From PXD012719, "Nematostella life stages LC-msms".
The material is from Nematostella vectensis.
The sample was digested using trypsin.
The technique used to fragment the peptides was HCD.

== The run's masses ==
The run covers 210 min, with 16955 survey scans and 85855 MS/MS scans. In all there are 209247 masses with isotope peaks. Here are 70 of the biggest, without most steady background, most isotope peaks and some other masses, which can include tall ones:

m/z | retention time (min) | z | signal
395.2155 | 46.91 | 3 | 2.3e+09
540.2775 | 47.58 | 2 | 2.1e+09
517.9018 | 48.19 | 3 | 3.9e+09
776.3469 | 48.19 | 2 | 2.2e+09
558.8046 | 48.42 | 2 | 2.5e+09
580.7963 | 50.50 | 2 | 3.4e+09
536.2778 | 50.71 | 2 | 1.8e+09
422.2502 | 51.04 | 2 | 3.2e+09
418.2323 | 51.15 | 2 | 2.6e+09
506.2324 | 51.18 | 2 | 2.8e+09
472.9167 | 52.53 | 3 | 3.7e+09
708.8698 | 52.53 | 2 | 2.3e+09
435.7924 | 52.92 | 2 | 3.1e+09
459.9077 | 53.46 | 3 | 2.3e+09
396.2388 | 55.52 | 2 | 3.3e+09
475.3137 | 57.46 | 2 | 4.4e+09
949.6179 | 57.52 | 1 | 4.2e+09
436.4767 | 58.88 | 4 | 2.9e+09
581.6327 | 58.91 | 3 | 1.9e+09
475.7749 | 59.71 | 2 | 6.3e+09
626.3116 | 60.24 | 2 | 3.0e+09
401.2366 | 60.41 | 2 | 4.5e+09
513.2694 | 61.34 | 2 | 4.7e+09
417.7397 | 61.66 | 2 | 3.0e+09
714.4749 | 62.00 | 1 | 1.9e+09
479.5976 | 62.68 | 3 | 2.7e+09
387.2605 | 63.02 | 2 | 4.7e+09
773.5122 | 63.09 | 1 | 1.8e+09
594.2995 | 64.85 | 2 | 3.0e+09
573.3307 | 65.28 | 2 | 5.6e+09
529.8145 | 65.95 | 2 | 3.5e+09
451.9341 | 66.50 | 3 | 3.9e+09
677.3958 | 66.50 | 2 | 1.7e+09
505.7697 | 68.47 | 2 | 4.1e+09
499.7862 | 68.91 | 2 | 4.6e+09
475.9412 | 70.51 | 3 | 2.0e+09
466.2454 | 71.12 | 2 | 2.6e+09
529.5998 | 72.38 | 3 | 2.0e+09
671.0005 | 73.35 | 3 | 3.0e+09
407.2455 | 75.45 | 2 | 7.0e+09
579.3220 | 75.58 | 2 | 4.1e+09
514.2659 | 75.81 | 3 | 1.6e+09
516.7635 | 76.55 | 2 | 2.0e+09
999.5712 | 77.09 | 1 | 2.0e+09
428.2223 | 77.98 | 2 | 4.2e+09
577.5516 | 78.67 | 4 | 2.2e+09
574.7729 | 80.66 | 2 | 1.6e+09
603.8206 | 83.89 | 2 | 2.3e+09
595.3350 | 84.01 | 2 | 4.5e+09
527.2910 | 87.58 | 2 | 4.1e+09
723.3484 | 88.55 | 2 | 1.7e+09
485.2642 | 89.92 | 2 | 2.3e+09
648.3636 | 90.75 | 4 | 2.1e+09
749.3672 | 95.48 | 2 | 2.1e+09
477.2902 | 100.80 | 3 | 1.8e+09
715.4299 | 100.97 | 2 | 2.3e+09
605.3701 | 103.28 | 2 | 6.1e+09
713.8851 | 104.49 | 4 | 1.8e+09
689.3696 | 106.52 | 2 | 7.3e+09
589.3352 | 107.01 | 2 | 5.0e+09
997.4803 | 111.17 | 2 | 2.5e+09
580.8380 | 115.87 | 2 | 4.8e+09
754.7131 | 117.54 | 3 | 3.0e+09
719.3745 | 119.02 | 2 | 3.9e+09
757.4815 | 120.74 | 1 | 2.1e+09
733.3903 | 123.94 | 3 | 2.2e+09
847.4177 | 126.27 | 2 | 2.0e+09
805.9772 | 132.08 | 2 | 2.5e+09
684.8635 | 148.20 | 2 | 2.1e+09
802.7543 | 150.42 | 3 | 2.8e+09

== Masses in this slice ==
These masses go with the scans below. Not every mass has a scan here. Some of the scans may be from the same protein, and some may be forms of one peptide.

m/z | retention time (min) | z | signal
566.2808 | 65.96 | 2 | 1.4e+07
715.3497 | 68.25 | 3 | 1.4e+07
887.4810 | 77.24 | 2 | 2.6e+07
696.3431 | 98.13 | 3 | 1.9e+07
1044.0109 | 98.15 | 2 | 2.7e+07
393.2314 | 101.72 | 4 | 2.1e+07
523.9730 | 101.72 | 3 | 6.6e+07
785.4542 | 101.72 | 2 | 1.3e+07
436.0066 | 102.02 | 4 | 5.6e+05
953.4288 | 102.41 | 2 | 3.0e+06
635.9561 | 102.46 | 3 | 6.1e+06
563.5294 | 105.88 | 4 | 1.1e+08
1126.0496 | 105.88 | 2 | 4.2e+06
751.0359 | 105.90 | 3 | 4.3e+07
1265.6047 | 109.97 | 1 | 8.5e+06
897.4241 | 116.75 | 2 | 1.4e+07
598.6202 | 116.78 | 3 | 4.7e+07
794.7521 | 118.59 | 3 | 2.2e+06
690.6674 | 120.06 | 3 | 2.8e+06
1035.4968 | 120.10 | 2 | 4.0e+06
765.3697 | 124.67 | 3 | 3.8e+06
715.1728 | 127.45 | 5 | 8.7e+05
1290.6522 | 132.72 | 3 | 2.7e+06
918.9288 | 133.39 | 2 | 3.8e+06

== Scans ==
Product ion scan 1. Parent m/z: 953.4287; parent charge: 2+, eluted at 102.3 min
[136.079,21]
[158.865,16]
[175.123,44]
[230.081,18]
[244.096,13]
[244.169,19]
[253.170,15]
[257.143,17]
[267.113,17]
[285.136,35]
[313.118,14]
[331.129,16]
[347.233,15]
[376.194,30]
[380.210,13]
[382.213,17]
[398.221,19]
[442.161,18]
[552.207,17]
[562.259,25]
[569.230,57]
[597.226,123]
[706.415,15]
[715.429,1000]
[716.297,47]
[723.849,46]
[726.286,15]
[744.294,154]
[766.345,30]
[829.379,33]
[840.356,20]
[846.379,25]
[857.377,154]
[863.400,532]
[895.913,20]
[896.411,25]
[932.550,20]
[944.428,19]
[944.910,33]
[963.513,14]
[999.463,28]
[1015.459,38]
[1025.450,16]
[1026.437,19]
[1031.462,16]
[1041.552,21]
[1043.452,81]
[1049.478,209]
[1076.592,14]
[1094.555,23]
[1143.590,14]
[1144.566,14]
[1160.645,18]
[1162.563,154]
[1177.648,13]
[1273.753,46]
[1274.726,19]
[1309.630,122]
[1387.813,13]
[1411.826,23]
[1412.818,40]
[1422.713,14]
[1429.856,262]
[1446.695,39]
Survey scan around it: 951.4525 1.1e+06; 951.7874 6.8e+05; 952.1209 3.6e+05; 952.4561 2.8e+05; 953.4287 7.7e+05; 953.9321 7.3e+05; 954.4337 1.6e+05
Best hit: DNTEHFLWPGFGENSR
Confidence: 99%
From: phosphoenolpyruvate carboxykinase (GTP) (NEMVEDRAFT_v1g166171, A7S417)
Explained peaks: 863.400 = y8 | 1049.478 = y9 | 1162.563 = y10 | 857.377 = b7 | 744.294 = b6 | 597.226 = b5 | 1309.630 = y11 | 1043.452 = b8 | 569.230 = a5 | 716.297 = a6 | 723.849 = y12²⁺ | 1446.695 = y12 | 1015.459 = a8 | 285.136 = int. HF | 944.910 = parent-NH3²⁺ | 829.379 = a7 | 766.345 = y7 | 376.194 = y3 | 562.259 = y5 | 896.411 = y15²⁺ iso1 | 846.379 = y8-NH3 | 840.356 = b7-NH3 | 895.913 = y15²⁺ | 944.428 = parent-H2O²⁺ | 398.221 = int. HFL | 1026.437 = b8-NH3 | 442.161 = b4-H2O | 1031.462 = y9-H2O | 1025.450 = b8-H2O | 726.286 = b6-H2O | 313.118 = b3-H2O

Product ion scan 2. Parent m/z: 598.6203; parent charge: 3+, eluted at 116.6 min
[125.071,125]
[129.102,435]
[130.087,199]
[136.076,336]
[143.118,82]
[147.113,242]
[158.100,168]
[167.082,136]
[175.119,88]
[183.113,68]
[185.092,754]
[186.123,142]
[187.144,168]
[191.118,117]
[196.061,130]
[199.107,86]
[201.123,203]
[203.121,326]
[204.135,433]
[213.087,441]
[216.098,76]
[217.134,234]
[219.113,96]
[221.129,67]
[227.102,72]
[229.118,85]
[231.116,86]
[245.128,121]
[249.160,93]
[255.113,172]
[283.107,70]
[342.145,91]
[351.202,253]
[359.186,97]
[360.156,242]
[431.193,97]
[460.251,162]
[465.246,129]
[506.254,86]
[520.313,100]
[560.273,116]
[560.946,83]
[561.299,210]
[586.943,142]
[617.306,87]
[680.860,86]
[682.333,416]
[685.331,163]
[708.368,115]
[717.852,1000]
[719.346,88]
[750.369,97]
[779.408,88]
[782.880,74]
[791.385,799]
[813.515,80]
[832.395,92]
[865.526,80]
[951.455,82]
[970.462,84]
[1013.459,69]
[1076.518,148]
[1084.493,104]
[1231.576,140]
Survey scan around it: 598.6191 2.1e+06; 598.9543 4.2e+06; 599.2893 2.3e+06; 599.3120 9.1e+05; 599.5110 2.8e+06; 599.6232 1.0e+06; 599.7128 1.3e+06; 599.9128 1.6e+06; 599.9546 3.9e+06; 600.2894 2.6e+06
Best hit: DPFAMRPFFGYNFGK
Confidence: 99%
From: phosphoenolpyruvate carboxykinase (GTP) (NEMVEDRAFT_v1g166171, A7S417)
Explained peaks: 717.852 = y12²⁺ | 791.385 = y13²⁺ | 185.092 = a2 | 213.087 = b2 | 129.102 = y1-H2O | 204.135 = y2 | 682.333 = y11²⁺ | 136.076 = Imm-Y | 351.202 = y3 | 360.156 = b3 | 147.113 = y1 | 217.134 = int. PF-CO | 130.087 = y1-NH3 | 685.331 = y6 | 1076.518 = y9 | 186.123 = y2-H2O | 465.246 = y4 | 245.128 = int. PF | 191.118 = int. FA-CO | 431.193 = b4 | 359.186 = int. AMR | 219.113 = int. FA | 832.395 = y7 | 342.145 = b3-H2O | 506.254 = int. FAMR | 782.880 = y13-NH3²⁺

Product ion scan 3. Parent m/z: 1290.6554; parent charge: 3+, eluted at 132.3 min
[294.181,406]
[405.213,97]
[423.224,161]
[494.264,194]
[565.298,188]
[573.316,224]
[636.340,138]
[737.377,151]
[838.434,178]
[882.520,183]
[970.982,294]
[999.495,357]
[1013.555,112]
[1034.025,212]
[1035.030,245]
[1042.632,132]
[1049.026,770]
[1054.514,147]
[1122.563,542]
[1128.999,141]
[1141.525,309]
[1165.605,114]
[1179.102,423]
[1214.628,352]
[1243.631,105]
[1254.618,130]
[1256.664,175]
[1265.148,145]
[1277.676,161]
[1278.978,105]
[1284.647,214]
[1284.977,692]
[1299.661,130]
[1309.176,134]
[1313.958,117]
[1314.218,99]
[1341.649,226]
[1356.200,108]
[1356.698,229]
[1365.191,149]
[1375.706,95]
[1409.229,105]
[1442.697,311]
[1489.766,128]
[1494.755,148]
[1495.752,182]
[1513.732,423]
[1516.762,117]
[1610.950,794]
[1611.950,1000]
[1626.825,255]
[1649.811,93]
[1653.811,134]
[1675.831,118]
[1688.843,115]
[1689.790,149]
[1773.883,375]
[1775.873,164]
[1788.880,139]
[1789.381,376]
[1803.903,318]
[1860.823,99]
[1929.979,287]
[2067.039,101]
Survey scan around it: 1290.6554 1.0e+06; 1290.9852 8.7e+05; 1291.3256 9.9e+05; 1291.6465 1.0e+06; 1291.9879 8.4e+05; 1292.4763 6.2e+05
Best hit: RPYGVPLVMQSFNWQHGVFLATSLSSETTAAAEFK
Confidence: 99%
From: phosphoenolpyruvate carboxykinase (GTP) (NEMVEDRAFT_v1g166171, A7S417)
Explained peaks: 1049.026 = b18²⁺ | 1284.977 = parent-NH3³⁺ | 1122.563 = b19²⁺ | 1179.102 = b20²⁺ | 1513.732 = y15 | 294.181 = y2 | 1789.381 = b33²⁺ iso1 | 1773.883 = y17 | 999.495 = b17²⁺ | 1214.628 = b21²⁺ | 1803.903 = b15 | 1442.697 = y14 | 1141.525 = y11 | 970.982 = b16²⁺ | 1929.979 = y19 | 1626.825 = y16 | 1356.698 = b24-NH3²⁺ | 1341.649 = y13 | 573.316 = b5 | 1284.647 = parent-H2O³⁺ | 1034.025 = y20²⁺ | 494.264 = y4 | 565.298 = y5 | 882.520 = b8 | 1495.752 = y15-H2O | 838.434 = y8 | 423.224 = y3 | 737.377 = y7 | 1365.191 = b24²⁺ | 1054.514 = y10 | 1265.148 = b22²⁺ | 1788.880 = b33²⁺ | 636.340 = y6 | 1254.618 = y12 | 1299.661 = b23-H2O²⁺ | 1489.766 = b13 | 1675.831 = b14 | 1516.762 = b27²⁺ | 1688.843 = b31²⁺ | 1013.555 = b9 | 1356.200 = b24-H2O²⁺ | 2067.039 = y20 | 405.213 = y3-H2O | 1375.706 = b12

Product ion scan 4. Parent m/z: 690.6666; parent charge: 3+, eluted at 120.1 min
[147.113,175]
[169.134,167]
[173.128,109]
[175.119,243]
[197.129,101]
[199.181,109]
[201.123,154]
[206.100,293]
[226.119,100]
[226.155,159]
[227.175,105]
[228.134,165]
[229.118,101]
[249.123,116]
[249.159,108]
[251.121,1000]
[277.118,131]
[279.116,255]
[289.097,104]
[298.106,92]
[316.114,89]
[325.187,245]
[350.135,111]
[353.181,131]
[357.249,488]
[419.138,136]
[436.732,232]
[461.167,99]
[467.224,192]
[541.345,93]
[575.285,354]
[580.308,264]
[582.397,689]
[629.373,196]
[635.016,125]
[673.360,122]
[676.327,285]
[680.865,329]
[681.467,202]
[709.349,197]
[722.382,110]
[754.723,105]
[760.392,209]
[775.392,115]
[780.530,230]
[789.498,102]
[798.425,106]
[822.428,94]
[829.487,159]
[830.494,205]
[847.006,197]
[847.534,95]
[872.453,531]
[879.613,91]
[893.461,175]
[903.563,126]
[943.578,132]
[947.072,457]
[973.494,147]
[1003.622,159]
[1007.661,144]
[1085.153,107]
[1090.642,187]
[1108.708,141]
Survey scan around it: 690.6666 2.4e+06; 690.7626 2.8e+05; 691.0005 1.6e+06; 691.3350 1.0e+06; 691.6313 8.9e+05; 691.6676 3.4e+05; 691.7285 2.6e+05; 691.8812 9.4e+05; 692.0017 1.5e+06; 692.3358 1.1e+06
Best hit: [Gln->pyro-Glu]-QGALNLEQMETPVTPEAMK
Confidence: 99%
From: phosphoenolpyruvate carboxykinase (GTP) (NEMVEDRAFT_v1g166171, A7S417)
Explained peaks: 872.453 = y8 | 575.285 = y5 | 676.327 = y6 | 580.308 = b6 | 325.187 = a4 | 436.732 = y8²⁺ | 709.349 = b7 | 467.224 = b5 | 147.113 = y1 | 973.494 = y9 | 353.181 = b4

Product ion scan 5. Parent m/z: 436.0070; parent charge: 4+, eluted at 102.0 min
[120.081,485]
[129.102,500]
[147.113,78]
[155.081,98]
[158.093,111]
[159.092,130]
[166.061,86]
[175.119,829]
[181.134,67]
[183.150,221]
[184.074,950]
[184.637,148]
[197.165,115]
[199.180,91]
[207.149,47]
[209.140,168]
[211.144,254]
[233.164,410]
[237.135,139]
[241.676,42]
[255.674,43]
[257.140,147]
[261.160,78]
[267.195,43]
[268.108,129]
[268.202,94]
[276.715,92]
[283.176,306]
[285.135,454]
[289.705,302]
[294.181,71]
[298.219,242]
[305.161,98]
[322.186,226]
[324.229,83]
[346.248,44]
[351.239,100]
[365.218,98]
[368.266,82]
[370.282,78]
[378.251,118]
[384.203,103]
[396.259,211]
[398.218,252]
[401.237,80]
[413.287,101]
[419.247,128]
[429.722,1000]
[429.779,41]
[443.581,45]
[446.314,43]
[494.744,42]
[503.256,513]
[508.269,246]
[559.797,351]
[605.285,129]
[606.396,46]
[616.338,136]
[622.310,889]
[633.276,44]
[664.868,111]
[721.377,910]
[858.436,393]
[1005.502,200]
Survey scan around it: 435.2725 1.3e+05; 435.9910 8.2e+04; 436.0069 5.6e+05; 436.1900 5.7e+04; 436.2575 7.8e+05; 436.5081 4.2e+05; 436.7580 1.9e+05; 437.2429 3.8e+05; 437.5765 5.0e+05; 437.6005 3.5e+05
Best hit: [Carbamyl]-KKLPLIFHVNWFR
Confidence: 80%
Other candidates: KK[Carbamyl]LPLIFHVNWFR 5%
From: phosphoenolpyruvate carboxykinase (GTP) (NEMVEDRAFT_v1g166171, A7S417)
Explained peaks for the first candidate: 429.722 = y6²⁺ | 721.377 = y5 | 622.310 = y4 | 175.119 = y1 | 503.256 = y7²⁺ | 120.081 = Imm-F | 285.135 = int. FH | 233.164 = int. IF-CO | 858.436 = y6 | 559.797 = y8²⁺ | 283.176 = b2-NH3 | 211.144 = int. LP | 398.218 = int. IFH | 508.269 = y3 | 322.186 = y2 | 183.150 = int. LP-CO | 396.259 = b3-NH3 | 1005.502 = y7 | 209.140 = int. HV-CO | 257.140 = int. FH-CO | 237.135 = int. HV | 616.338 = y9²⁺ | 159.092 = Imm-W | 605.285 = y4-NH3 | 664.868 = y10²⁺ | 158.093 = y1-NH3 | 384.203 = int. FHV | 413.287 = b3 | 305.161 = y2-NH3 | 324.229 = int. LPL | 261.160 = int. IF | 207.149 = b3²⁺ | 606.396 = b5-NH3 | 443.581 = y10³⁺ | 255.674 = b4²⁺ | 494.744 = y7-NH3²⁺

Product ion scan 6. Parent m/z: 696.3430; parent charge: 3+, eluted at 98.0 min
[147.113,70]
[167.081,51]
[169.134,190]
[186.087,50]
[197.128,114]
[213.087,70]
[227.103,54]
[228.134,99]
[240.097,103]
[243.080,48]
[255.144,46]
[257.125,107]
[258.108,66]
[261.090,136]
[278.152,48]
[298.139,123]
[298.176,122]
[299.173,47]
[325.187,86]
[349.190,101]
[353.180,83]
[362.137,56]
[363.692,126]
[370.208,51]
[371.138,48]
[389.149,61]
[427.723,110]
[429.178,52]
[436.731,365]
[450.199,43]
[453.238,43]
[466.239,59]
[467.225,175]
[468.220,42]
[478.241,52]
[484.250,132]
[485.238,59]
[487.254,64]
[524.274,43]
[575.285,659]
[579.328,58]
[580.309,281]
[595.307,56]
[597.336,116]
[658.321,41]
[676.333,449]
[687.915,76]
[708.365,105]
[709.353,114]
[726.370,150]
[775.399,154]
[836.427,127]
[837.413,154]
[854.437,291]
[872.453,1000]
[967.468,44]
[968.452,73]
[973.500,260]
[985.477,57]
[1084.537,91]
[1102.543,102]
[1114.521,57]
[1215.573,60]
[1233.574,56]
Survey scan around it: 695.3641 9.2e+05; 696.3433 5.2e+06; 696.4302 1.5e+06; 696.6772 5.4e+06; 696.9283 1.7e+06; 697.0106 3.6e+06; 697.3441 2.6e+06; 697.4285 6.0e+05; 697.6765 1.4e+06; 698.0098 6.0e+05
Compared with scan 4, this peptide measures about 17.03 Da heavier. Shared peaks include that scan's y1, y5, y6, y8, y8²⁺ and y9. Moved by the same mass: that scan's b4 to 370.208, b5 to 484.250, b6 to 597.336, b7 to 726.370.
Best hit: QGALNLEQMETPVTPEAMK
Confidence: 99%
From: phosphoenolpyruvate carboxykinase (GTP) (NEMVEDRAFT_v1g166171, A7S417)
Explained peaks: 872.453 = y8 | 575.285 = y5 | 676.333 = y6 | 436.731 = y8²⁺ | 854.437 = b8 | 580.309 = b6-NH3 | 973.500 = y9 | 169.134 = int. PV-CO | 467.225 = b5-NH3 | 775.399 = y7 | 837.413 = b8-NH3 | 726.370 = b7 | 261.090 = int. ME | 484.250 = b5 | 836.427 = b8-H2O | 298.139 = int. PEA | 298.176 = int. TPV | 597.336 = b6 | 197.128 = int. PV | 709.353 = b7-NH3 | 427.723 = y8-H2O²⁺ | 257.125 = b3 | 708.365 = b7-H2O | 240.097 = b3-NH3 | 1102.543 = y10 | 349.190 = y3 | 228.134 = int. LN | 1084.537 = y10-H2O | 353.180 = b4-NH3 | 968.452 = b9-NH3 | 147.113 = y1 | 258.108 = int. EQ | 487.254 = y9²⁺ | 389.149 = int. EQM | 1215.573 = b11 | 466.239 = b5-H2O | 485.238 = int. NLEQ | 579.328 = b6-H2O | 985.477 = b9 | 1114.521 = b10 | 595.307 = int. PVTPEA | 1233.574 = y11 | 362.137 = int. MET | 227.103 = int. PE | 429.178 = int. PEAM | 370.208 = b4 | 186.087 = b2 | 371.138 = int. EQM-H2O | 278.152 = y2 | 243.080 = int. ME-H2O | 299.173 = int. ALN | 967.468 = b9-H2O | 524.274 = int. PVTPE | 658.321 = y6-H2O

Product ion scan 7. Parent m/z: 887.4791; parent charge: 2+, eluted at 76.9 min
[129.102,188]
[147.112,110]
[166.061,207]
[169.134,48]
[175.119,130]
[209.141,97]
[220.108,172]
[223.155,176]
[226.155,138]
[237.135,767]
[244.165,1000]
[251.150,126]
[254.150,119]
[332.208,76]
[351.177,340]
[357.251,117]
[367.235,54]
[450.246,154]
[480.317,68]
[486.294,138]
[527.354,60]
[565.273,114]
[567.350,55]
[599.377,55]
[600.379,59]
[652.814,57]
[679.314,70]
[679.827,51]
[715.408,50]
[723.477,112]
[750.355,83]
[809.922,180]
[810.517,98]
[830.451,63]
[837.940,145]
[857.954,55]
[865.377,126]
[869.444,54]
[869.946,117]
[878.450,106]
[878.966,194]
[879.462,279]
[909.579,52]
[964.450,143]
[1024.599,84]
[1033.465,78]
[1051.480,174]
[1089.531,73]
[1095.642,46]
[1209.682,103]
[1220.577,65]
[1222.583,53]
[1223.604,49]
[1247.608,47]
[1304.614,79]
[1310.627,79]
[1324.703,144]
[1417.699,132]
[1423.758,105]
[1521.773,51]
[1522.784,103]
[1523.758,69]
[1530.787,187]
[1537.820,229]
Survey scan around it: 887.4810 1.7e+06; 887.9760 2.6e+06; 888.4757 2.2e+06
Best hit: VHNVDNADVSPVGLIPK
Confidence: 99%
From: phosphoenolpyruvate carboxykinase (GTP) (NEMVEDRAFT_v1g166171, A7S417)
Explained peaks: 244.165 = y2 | 237.135 = b2 | 351.177 = b3 | 879.462 = parent-NH3²⁺ iso1 | 1537.820 = y15 | 878.966 = parent-NH3²⁺ | 129.102 = y1-H2O | 1530.787 = b15 | 1051.480 = b10 | 450.246 = b4 | 837.940 = y16²⁺ | 1324.703 = y13 | 964.450 = b9 | 226.155 = y2-H2O | 1417.699 = b14 | 865.377 = b8 | 254.150 = int. PVG | 357.251 = y3 | 565.273 = b5 | 723.477 = y7 | 147.112 = y1 | 1423.758 = y14 | 1209.682 = y12 | 810.517 = y8 | 209.141 = a2 | 1024.599 = y10 | 750.355 = b7 | 1304.614 = b13 | 1033.465 = b10-H2O | 679.314 = b6 | 480.317 = int. PVGLI | 527.354 = y5 | 652.814 = b13²⁺ | 367.235 = int. PVGL | 909.579 = y9 | 1247.608 = b12 | 1095.642 = y11

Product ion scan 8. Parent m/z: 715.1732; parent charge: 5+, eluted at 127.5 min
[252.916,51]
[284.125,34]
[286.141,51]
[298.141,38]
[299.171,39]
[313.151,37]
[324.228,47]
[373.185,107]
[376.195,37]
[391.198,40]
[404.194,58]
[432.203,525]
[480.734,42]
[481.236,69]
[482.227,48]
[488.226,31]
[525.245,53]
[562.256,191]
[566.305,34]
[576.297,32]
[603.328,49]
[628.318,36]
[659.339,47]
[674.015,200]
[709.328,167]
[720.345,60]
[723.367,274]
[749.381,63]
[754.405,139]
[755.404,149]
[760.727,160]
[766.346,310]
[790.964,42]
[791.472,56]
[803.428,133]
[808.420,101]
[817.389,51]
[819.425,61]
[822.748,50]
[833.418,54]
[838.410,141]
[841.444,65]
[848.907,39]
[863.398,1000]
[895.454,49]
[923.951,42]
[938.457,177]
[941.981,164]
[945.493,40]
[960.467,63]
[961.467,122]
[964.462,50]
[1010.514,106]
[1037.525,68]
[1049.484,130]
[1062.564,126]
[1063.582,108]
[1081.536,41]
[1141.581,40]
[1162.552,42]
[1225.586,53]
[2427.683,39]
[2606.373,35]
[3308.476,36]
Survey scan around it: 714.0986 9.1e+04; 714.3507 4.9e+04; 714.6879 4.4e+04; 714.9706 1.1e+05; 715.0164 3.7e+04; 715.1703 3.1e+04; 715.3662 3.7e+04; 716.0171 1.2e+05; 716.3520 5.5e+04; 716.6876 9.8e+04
Best hit: KLPLIFHVNWFRLDNTEHFLWPGFGENSR selected as M+2
Confidence: 90%
From: phosphoenolpyruvate carboxykinase (GTP) (NEMVEDRAFT_v1g166171, A7S417)
Explained peaks: 863.398 = y8 | 432.203 = y8²⁺ | 766.346 = y7 | 562.256 = y5 | 709.328 = y6 | 754.405 = b18³⁺ | 803.428 = b19³⁺ | 1049.484 = y9 | 1062.564 = b17²⁺ | 525.245 = y9²⁺ | 324.228 = int. LPL | 1162.552 = y10 | 376.195 = y3 | 488.226 = int. WPGF

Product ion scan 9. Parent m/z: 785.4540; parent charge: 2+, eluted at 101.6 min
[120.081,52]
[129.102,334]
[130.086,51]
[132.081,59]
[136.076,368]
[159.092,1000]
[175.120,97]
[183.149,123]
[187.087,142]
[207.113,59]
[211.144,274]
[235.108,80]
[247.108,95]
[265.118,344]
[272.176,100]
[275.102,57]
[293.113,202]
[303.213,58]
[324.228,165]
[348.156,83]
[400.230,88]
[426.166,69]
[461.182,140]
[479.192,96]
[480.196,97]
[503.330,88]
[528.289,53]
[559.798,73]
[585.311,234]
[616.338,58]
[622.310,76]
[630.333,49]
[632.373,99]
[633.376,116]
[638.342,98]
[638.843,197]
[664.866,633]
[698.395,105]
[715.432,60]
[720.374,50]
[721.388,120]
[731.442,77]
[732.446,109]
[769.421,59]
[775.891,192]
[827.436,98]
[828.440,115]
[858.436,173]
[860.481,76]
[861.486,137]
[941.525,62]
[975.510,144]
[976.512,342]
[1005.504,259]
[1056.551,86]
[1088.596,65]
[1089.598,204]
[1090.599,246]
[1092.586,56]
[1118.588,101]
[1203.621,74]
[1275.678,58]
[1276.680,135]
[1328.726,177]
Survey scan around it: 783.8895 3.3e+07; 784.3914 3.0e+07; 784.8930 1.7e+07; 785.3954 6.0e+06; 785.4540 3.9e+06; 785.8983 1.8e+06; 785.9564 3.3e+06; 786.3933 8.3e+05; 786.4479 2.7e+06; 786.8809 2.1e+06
Best hit: KLPLIFHVNWFR
Confidence: 99%
From: phosphoenolpyruvate carboxykinase (GTP) (NEMVEDRAFT_v1g166171, A7S417)
Explained peaks: 159.092 = Imm-W | 664.866 = y10²⁺ | 1005.504 = y7 | 1328.726 = y10 | 858.436 = y6 | 324.228 = int. LPL | 698.395 = b11²⁺ | 1118.588 = y8 | 175.120 = y1 | 622.310 = y4 | 559.798 = y8²⁺ | 616.338 = y9²⁺ | 120.081 = Imm-F
Probably mixed in: EYWLDEVESLRK (2+), giving 293.113 = b2 | 303.213 = y2 | 479.192 = b3 | 503.330 = y4 | 632.373 = y5 | 731.442 = y6 | 860.481 = y7 | 975.510 = y8 | 1088.596 = y9

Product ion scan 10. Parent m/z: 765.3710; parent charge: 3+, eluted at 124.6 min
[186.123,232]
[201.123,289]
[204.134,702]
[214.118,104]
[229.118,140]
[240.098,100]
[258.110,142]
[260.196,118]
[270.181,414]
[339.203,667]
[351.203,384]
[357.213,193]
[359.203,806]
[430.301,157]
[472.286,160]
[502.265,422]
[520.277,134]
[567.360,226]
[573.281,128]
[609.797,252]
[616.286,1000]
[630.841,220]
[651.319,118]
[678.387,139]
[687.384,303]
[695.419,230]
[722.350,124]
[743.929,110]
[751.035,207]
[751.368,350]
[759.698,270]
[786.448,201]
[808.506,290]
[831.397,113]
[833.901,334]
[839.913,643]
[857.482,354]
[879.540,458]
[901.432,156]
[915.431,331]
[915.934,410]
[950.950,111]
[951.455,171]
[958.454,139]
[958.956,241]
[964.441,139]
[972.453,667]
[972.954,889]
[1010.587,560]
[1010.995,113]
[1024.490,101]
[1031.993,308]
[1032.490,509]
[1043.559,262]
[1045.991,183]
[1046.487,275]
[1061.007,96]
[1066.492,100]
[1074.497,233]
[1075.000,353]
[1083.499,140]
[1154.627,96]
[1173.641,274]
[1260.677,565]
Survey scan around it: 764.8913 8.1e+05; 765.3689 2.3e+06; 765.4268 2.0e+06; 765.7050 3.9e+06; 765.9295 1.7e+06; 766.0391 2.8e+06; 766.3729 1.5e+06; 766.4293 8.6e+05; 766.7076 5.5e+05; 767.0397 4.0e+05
Best hit: [Carbamyl]-AVMRDPFAMRPFFGYNFGK
Confidence: 30%
From: phosphoenolpyruvate carboxykinase (GTP) (NEMVEDRAFT_v1g166171, A7S417), if the peptide is right
Explained peaks: 616.286 = b5 | 972.954 = b16²⁺ iso1 | 204.134 = y2 | 972.453 = b16²⁺ | 839.913 = y14²⁺ | 1032.490 = y17-NH3²⁺ | 915.934 = b15²⁺ iso1 | 351.203 = y3 | 1075.000 = b18²⁺ iso1 | 833.901 = b14²⁺ | 915.431 = b15²⁺ | 1031.993 = y17-H2O²⁺ | 1046.487 = b17²⁺ iso1 | 759.698 = parent-NH3³⁺ | 609.797 = b10²⁺ | 1074.497 = b18²⁺ | 186.123 = a2 | 1045.991 = b17²⁺ | 831.397 = y14-NH3²⁺ | 214.118 = b2

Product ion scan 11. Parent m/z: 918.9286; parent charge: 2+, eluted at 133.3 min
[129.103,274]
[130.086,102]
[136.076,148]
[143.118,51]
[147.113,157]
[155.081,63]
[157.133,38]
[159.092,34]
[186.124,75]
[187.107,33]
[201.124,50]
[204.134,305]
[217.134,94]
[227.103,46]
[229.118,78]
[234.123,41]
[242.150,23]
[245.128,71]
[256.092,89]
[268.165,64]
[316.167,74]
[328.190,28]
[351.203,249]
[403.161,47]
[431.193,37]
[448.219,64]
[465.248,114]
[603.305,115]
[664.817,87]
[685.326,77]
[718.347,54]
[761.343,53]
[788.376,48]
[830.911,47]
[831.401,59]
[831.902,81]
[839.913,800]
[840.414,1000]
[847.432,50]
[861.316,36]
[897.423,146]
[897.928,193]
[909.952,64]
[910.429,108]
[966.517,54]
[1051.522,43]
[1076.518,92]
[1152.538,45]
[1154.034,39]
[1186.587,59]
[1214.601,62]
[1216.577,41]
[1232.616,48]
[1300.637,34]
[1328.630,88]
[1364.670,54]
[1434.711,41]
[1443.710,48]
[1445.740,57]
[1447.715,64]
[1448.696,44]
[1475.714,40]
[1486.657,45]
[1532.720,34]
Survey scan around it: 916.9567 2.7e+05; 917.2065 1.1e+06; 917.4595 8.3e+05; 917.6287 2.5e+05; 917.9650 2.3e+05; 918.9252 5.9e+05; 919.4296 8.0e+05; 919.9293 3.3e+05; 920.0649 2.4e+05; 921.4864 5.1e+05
Relative to scan 2, the neutral mass is about 43.00 Da heavier. Shared peaks include scan 2's y1, y2, y3, y4, y6 and y9. Moved by the same mass: scan 2's b2 to 256.092, b3 to 403.161.
Best hit: [Carbamyl]-DPFAMRPFFGYNFGK
Confidence: 90%
From: phosphoenolpyruvate carboxykinase (GTP) (NEMVEDRAFT_v1g166171, A7S417)
Explained peaks: 840.414 = y14²⁺ iso1 | 839.913 = y14²⁺ | 204.134 = y2 | 129.103 = y1-H2O | 351.203 = y3 | 147.113 = y1 | 136.076 = Imm-Y | 603.305 = int. PFAMR | 465.248 = y4 | 910.429 = parent-NH3²⁺ | 130.086 = y1-NH3 | 217.134 = int. PF-CO | 1076.518 = y9 | 256.092 = b2 | 831.902 = y14-NH3²⁺ iso1 | 685.326 = y6 | 186.124 = y2-H2O | 316.167 = int. PFA | 245.128 = int. PF | 448.219 = y4-NH3 | 831.401 = y14-NH3²⁺ | 761.343 = b6 | 1232.616 = y10 | 403.161 = b3 | 1152.538 = b9 | 1486.657 = b12 | 1434.711 = y12 | 187.107 = y2-NH3

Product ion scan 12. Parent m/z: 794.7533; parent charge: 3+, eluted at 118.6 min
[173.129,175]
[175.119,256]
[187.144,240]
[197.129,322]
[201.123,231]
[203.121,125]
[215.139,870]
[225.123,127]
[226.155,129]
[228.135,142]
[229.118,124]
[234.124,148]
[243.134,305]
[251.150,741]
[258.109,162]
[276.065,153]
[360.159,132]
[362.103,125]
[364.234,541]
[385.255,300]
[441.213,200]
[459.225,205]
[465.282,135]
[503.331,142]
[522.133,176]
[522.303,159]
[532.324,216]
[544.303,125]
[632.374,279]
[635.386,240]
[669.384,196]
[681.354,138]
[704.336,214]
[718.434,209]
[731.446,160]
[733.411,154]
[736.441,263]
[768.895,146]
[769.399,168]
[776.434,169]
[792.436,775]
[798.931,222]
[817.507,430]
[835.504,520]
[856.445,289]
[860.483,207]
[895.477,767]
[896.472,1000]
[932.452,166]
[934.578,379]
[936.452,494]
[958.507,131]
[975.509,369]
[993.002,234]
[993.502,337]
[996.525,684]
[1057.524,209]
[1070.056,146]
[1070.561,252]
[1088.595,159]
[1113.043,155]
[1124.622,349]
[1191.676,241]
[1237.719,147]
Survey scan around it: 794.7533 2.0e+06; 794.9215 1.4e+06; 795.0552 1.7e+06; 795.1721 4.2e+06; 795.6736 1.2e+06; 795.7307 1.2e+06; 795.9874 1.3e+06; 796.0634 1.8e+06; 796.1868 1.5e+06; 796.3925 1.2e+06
Best hit: ELFSIPKEYWLDEVESLRK selected as M+1
Confidence: 99%
From: phosphoenolpyruvate carboxykinase (GTP) (NEMVEDRAFT_v1g166171, A7S417)
Explained peaks: 896.472 = y14²⁺ | 215.139 = a2 | 996.525 = y16²⁺ | 975.509 = y8 | 243.134 = b2 | 632.374 = y5 | 1070.561 = y17²⁺ iso1 | 704.336 = int. PKEYW | 860.483 = y7 | 459.225 = b4-H2O | 731.446 = y6 | 1088.595 = y9 | 1070.056 = y17²⁺ | 503.331 = y4 | 225.123 = b2-H2O

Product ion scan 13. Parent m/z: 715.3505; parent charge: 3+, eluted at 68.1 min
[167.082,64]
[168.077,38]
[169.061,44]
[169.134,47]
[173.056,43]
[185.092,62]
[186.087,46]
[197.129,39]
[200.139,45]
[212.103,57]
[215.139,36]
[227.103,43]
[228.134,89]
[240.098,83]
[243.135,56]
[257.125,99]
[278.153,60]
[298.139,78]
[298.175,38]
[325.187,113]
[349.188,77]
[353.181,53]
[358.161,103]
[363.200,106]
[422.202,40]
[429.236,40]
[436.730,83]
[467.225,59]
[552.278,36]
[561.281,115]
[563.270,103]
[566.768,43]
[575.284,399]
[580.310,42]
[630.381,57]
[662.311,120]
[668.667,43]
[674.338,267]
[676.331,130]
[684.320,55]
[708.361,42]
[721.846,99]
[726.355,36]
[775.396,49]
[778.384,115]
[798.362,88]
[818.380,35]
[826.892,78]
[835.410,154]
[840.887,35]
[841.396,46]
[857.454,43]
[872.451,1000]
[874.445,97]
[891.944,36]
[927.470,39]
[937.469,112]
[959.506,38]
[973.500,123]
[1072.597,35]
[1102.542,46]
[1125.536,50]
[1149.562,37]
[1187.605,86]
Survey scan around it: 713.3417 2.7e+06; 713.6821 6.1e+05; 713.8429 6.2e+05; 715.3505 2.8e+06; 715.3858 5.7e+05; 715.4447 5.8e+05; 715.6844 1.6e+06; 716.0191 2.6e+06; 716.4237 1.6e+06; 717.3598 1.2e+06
Compared with scan 6, the neutral mass is about 57.02 Da heavier. The peaks in common include that scan's y3, y5, y6, y7, y8, y8²⁺, y9 and y10.
Best hit: QGALNLEQM[Carbamidomethyl]ETPVTPEAMK
Confidence: 55%
Other candidates: QGALNLE[Carbamidomethyl]QMETPVTPEAMK 5%
From: phosphoenolpyruvate carboxykinase (GTP) (NEMVEDRAFT_v1g166171, A7S417), if the peptide is right
Explained peaks for the first candidate: 872.451 = y8 | 575.284 = y5 | 676.331 = y6 | 973.500 = y9 | 257.125 = b3 | 228.134 = int. LN | 240.098 = b3-NH3 | 436.730 = y8²⁺ | 298.139 = int. PEA | 349.188 = y3 | 278.153 = y2 | 467.225 = b5-NH3 | 243.135 = int. LE | 353.181 = b4-NH3 | 775.396 = y7 | 169.134 = int. PV-CO | 186.087 = b2 | 1102.542 = y10 | 200.139 = int. LN-CO | 169.061 = b2-NH3 | 227.103 = int. PE | 580.310 = b6-NH3 | 708.361 = b7-H2O | 197.129 = int. PV | 168.077 = b2-H2O | 298.175 = int. TPV | 215.139 = int. LE-CO

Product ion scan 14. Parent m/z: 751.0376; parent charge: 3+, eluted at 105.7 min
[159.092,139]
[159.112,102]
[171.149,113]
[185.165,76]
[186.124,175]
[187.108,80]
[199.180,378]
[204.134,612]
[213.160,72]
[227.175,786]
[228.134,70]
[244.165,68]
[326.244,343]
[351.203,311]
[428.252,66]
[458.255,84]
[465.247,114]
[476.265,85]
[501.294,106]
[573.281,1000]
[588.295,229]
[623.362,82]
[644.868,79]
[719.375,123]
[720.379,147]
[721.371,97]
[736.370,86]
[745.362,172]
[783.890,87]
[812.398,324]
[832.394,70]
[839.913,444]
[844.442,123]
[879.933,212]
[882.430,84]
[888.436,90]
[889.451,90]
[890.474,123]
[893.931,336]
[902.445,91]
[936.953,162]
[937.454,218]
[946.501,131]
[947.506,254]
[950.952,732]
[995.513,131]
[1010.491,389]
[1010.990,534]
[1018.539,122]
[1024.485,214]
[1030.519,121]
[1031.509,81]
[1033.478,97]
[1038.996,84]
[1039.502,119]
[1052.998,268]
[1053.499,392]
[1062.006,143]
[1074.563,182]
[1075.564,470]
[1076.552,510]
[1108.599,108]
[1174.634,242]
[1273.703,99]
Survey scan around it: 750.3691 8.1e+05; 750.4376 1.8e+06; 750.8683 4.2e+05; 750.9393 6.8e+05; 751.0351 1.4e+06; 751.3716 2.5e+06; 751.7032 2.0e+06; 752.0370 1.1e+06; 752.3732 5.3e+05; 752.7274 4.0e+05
Compared with scan 2, this peptide measures about 457.25 Da heavier. Recurring here: scan 2's y2, y3, y4 and y7. Moved by the same mass: that scan's b4 to 888.436 (b8 here).
Best hit: AVMRDPFAMRPFFGYNFGK
Confidence: 99%
From: phosphoenolpyruvate carboxykinase (GTP) (NEMVEDRAFT_v1g166171, A7S417)
Explained peaks: 573.281 = b5 | 950.952 = b16²⁺ | 204.134 = y2 | 839.913 = y14²⁺ | 1053.499 = b18²⁺ iso1 | 893.931 = b15²⁺ | 812.398 = b14²⁺ | 351.203 = y3 | 1052.998 = b18²⁺ | 588.295 = b10²⁺ | 1024.485 = b17²⁺ | 186.124 = y2-H2O | 745.362 = parent-NH3³⁺ | 465.247 = y4 | 888.436 = b8 | 783.890 = b13²⁺ | 458.255 = b4 | 187.108 = y2-NH3 | 832.394 = y7

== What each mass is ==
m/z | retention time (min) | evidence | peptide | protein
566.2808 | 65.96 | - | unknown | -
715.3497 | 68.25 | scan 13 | QGALNLEQM[Carbamidomethyl]ETPVTPEAMK (uncertain) | phosphoenolpyruvate carboxykinase (GTP) (A7S417), if the peptide is right
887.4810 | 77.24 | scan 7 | VHNVDNADVSPVGLIPK | phosphoenolpyruvate carboxykinase (GTP) (A7S417)
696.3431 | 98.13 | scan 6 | QGALNLEQMETPVTPEAMK | phosphoenolpyruvate carboxykinase (GTP) (A7S417)
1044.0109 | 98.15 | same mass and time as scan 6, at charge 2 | QGALNLEQMETPVTPEAMK | phosphoenolpyruvate carboxykinase (GTP) (A7S417)
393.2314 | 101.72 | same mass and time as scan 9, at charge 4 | KLPLIFHVNWFR | phosphoenolpyruvate carboxykinase (GTP) (A7S417)
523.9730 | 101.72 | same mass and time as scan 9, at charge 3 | KLPLIFHVNWFR | phosphoenolpyruvate carboxykinase (GTP) (A7S417)
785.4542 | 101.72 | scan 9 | KLPLIFHVNWFR | phosphoenolpyruvate carboxykinase (GTP) (A7S417)
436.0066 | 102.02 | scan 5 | [Carbamyl]-KKLPLIFHVNWFR (site uncertain) | phosphoenolpyruvate carboxykinase (GTP) (A7S417)
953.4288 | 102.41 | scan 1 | DNTEHFLWPGFGENSR | phosphoenolpyruvate carboxykinase (GTP) (A7S417)
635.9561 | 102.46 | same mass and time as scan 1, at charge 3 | DNTEHFLWPGFGENSR | phosphoenolpyruvate carboxykinase (GTP) (A7S417)
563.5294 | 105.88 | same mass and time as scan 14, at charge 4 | AVMRDPFAMRPFFGYNFGK | phosphoenolpyruvate carboxykinase (GTP) (A7S417)
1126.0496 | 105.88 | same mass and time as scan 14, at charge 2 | AVMRDPFAMRPFFGYNFGK | phosphoenolpyruvate carboxykinase (GTP) (A7S417)
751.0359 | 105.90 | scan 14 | AVMRDPFAMRPFFGYNFGK | phosphoenolpyruvate carboxykinase (GTP) (A7S417)
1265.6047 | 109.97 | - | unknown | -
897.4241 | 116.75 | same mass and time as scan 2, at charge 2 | DPFAMRPFFGYNFGK | phosphoenolpyruvate carboxykinase (GTP) (A7S417)
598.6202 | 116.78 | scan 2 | DPFAMRPFFGYNFGK | phosphoenolpyruvate carboxykinase (GTP) (A7S417)
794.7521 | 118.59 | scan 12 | ELFSIPKEYWLDEVESLRK selected as M+1 | phosphoenolpyruvate carboxykinase (GTP) (A7S417)
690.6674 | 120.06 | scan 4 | [Gln->pyro-Glu]-QGALNLEQMETPVTPEAMK | phosphoenolpyruvate carboxykinase (GTP) (A7S417)
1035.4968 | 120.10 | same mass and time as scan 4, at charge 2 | [Gln->pyro-Glu]-QGALNLEQMETPVTPEAMK | phosphoenolpyruvate carboxykinase (GTP) (A7S417)
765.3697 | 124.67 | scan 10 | [Carbamyl]-AVMRDPFAMRPFFGYNFGK (only a guess) | phosphoenolpyruvate carboxykinase (GTP) (A7S417), if the peptide is right
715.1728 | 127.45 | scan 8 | KLPLIFHVNWFRLDNTEHFLWPGFGENSR selected as M+2 | phosphoenolpyruvate carboxykinase (GTP) (A7S417)
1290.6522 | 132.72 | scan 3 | RPYGVPLVMQSFNWQHGVFLATSLSSETTAAAEFK | phosphoenolpyruvate carboxykinase (GTP) (A7S417)
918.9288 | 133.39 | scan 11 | [Carbamyl]-DPFAMRPFFGYNFGK | phosphoenolpyruvate carboxykinase (GTP) (A7S417)

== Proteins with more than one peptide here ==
- Scans 1, 2, 3, 4, 5, 6, 7, 8, 9, 11, 12 and 14: 10 peptides of phosphoenolpyruvate carboxykinase (GTP) (NEMVEDRAFT_v1g166171, A7S417). These scans cover residues 437-471, 474-492, 506-535 and 544-598 of its 627 residues. Scans 10 and 13 may belong here too.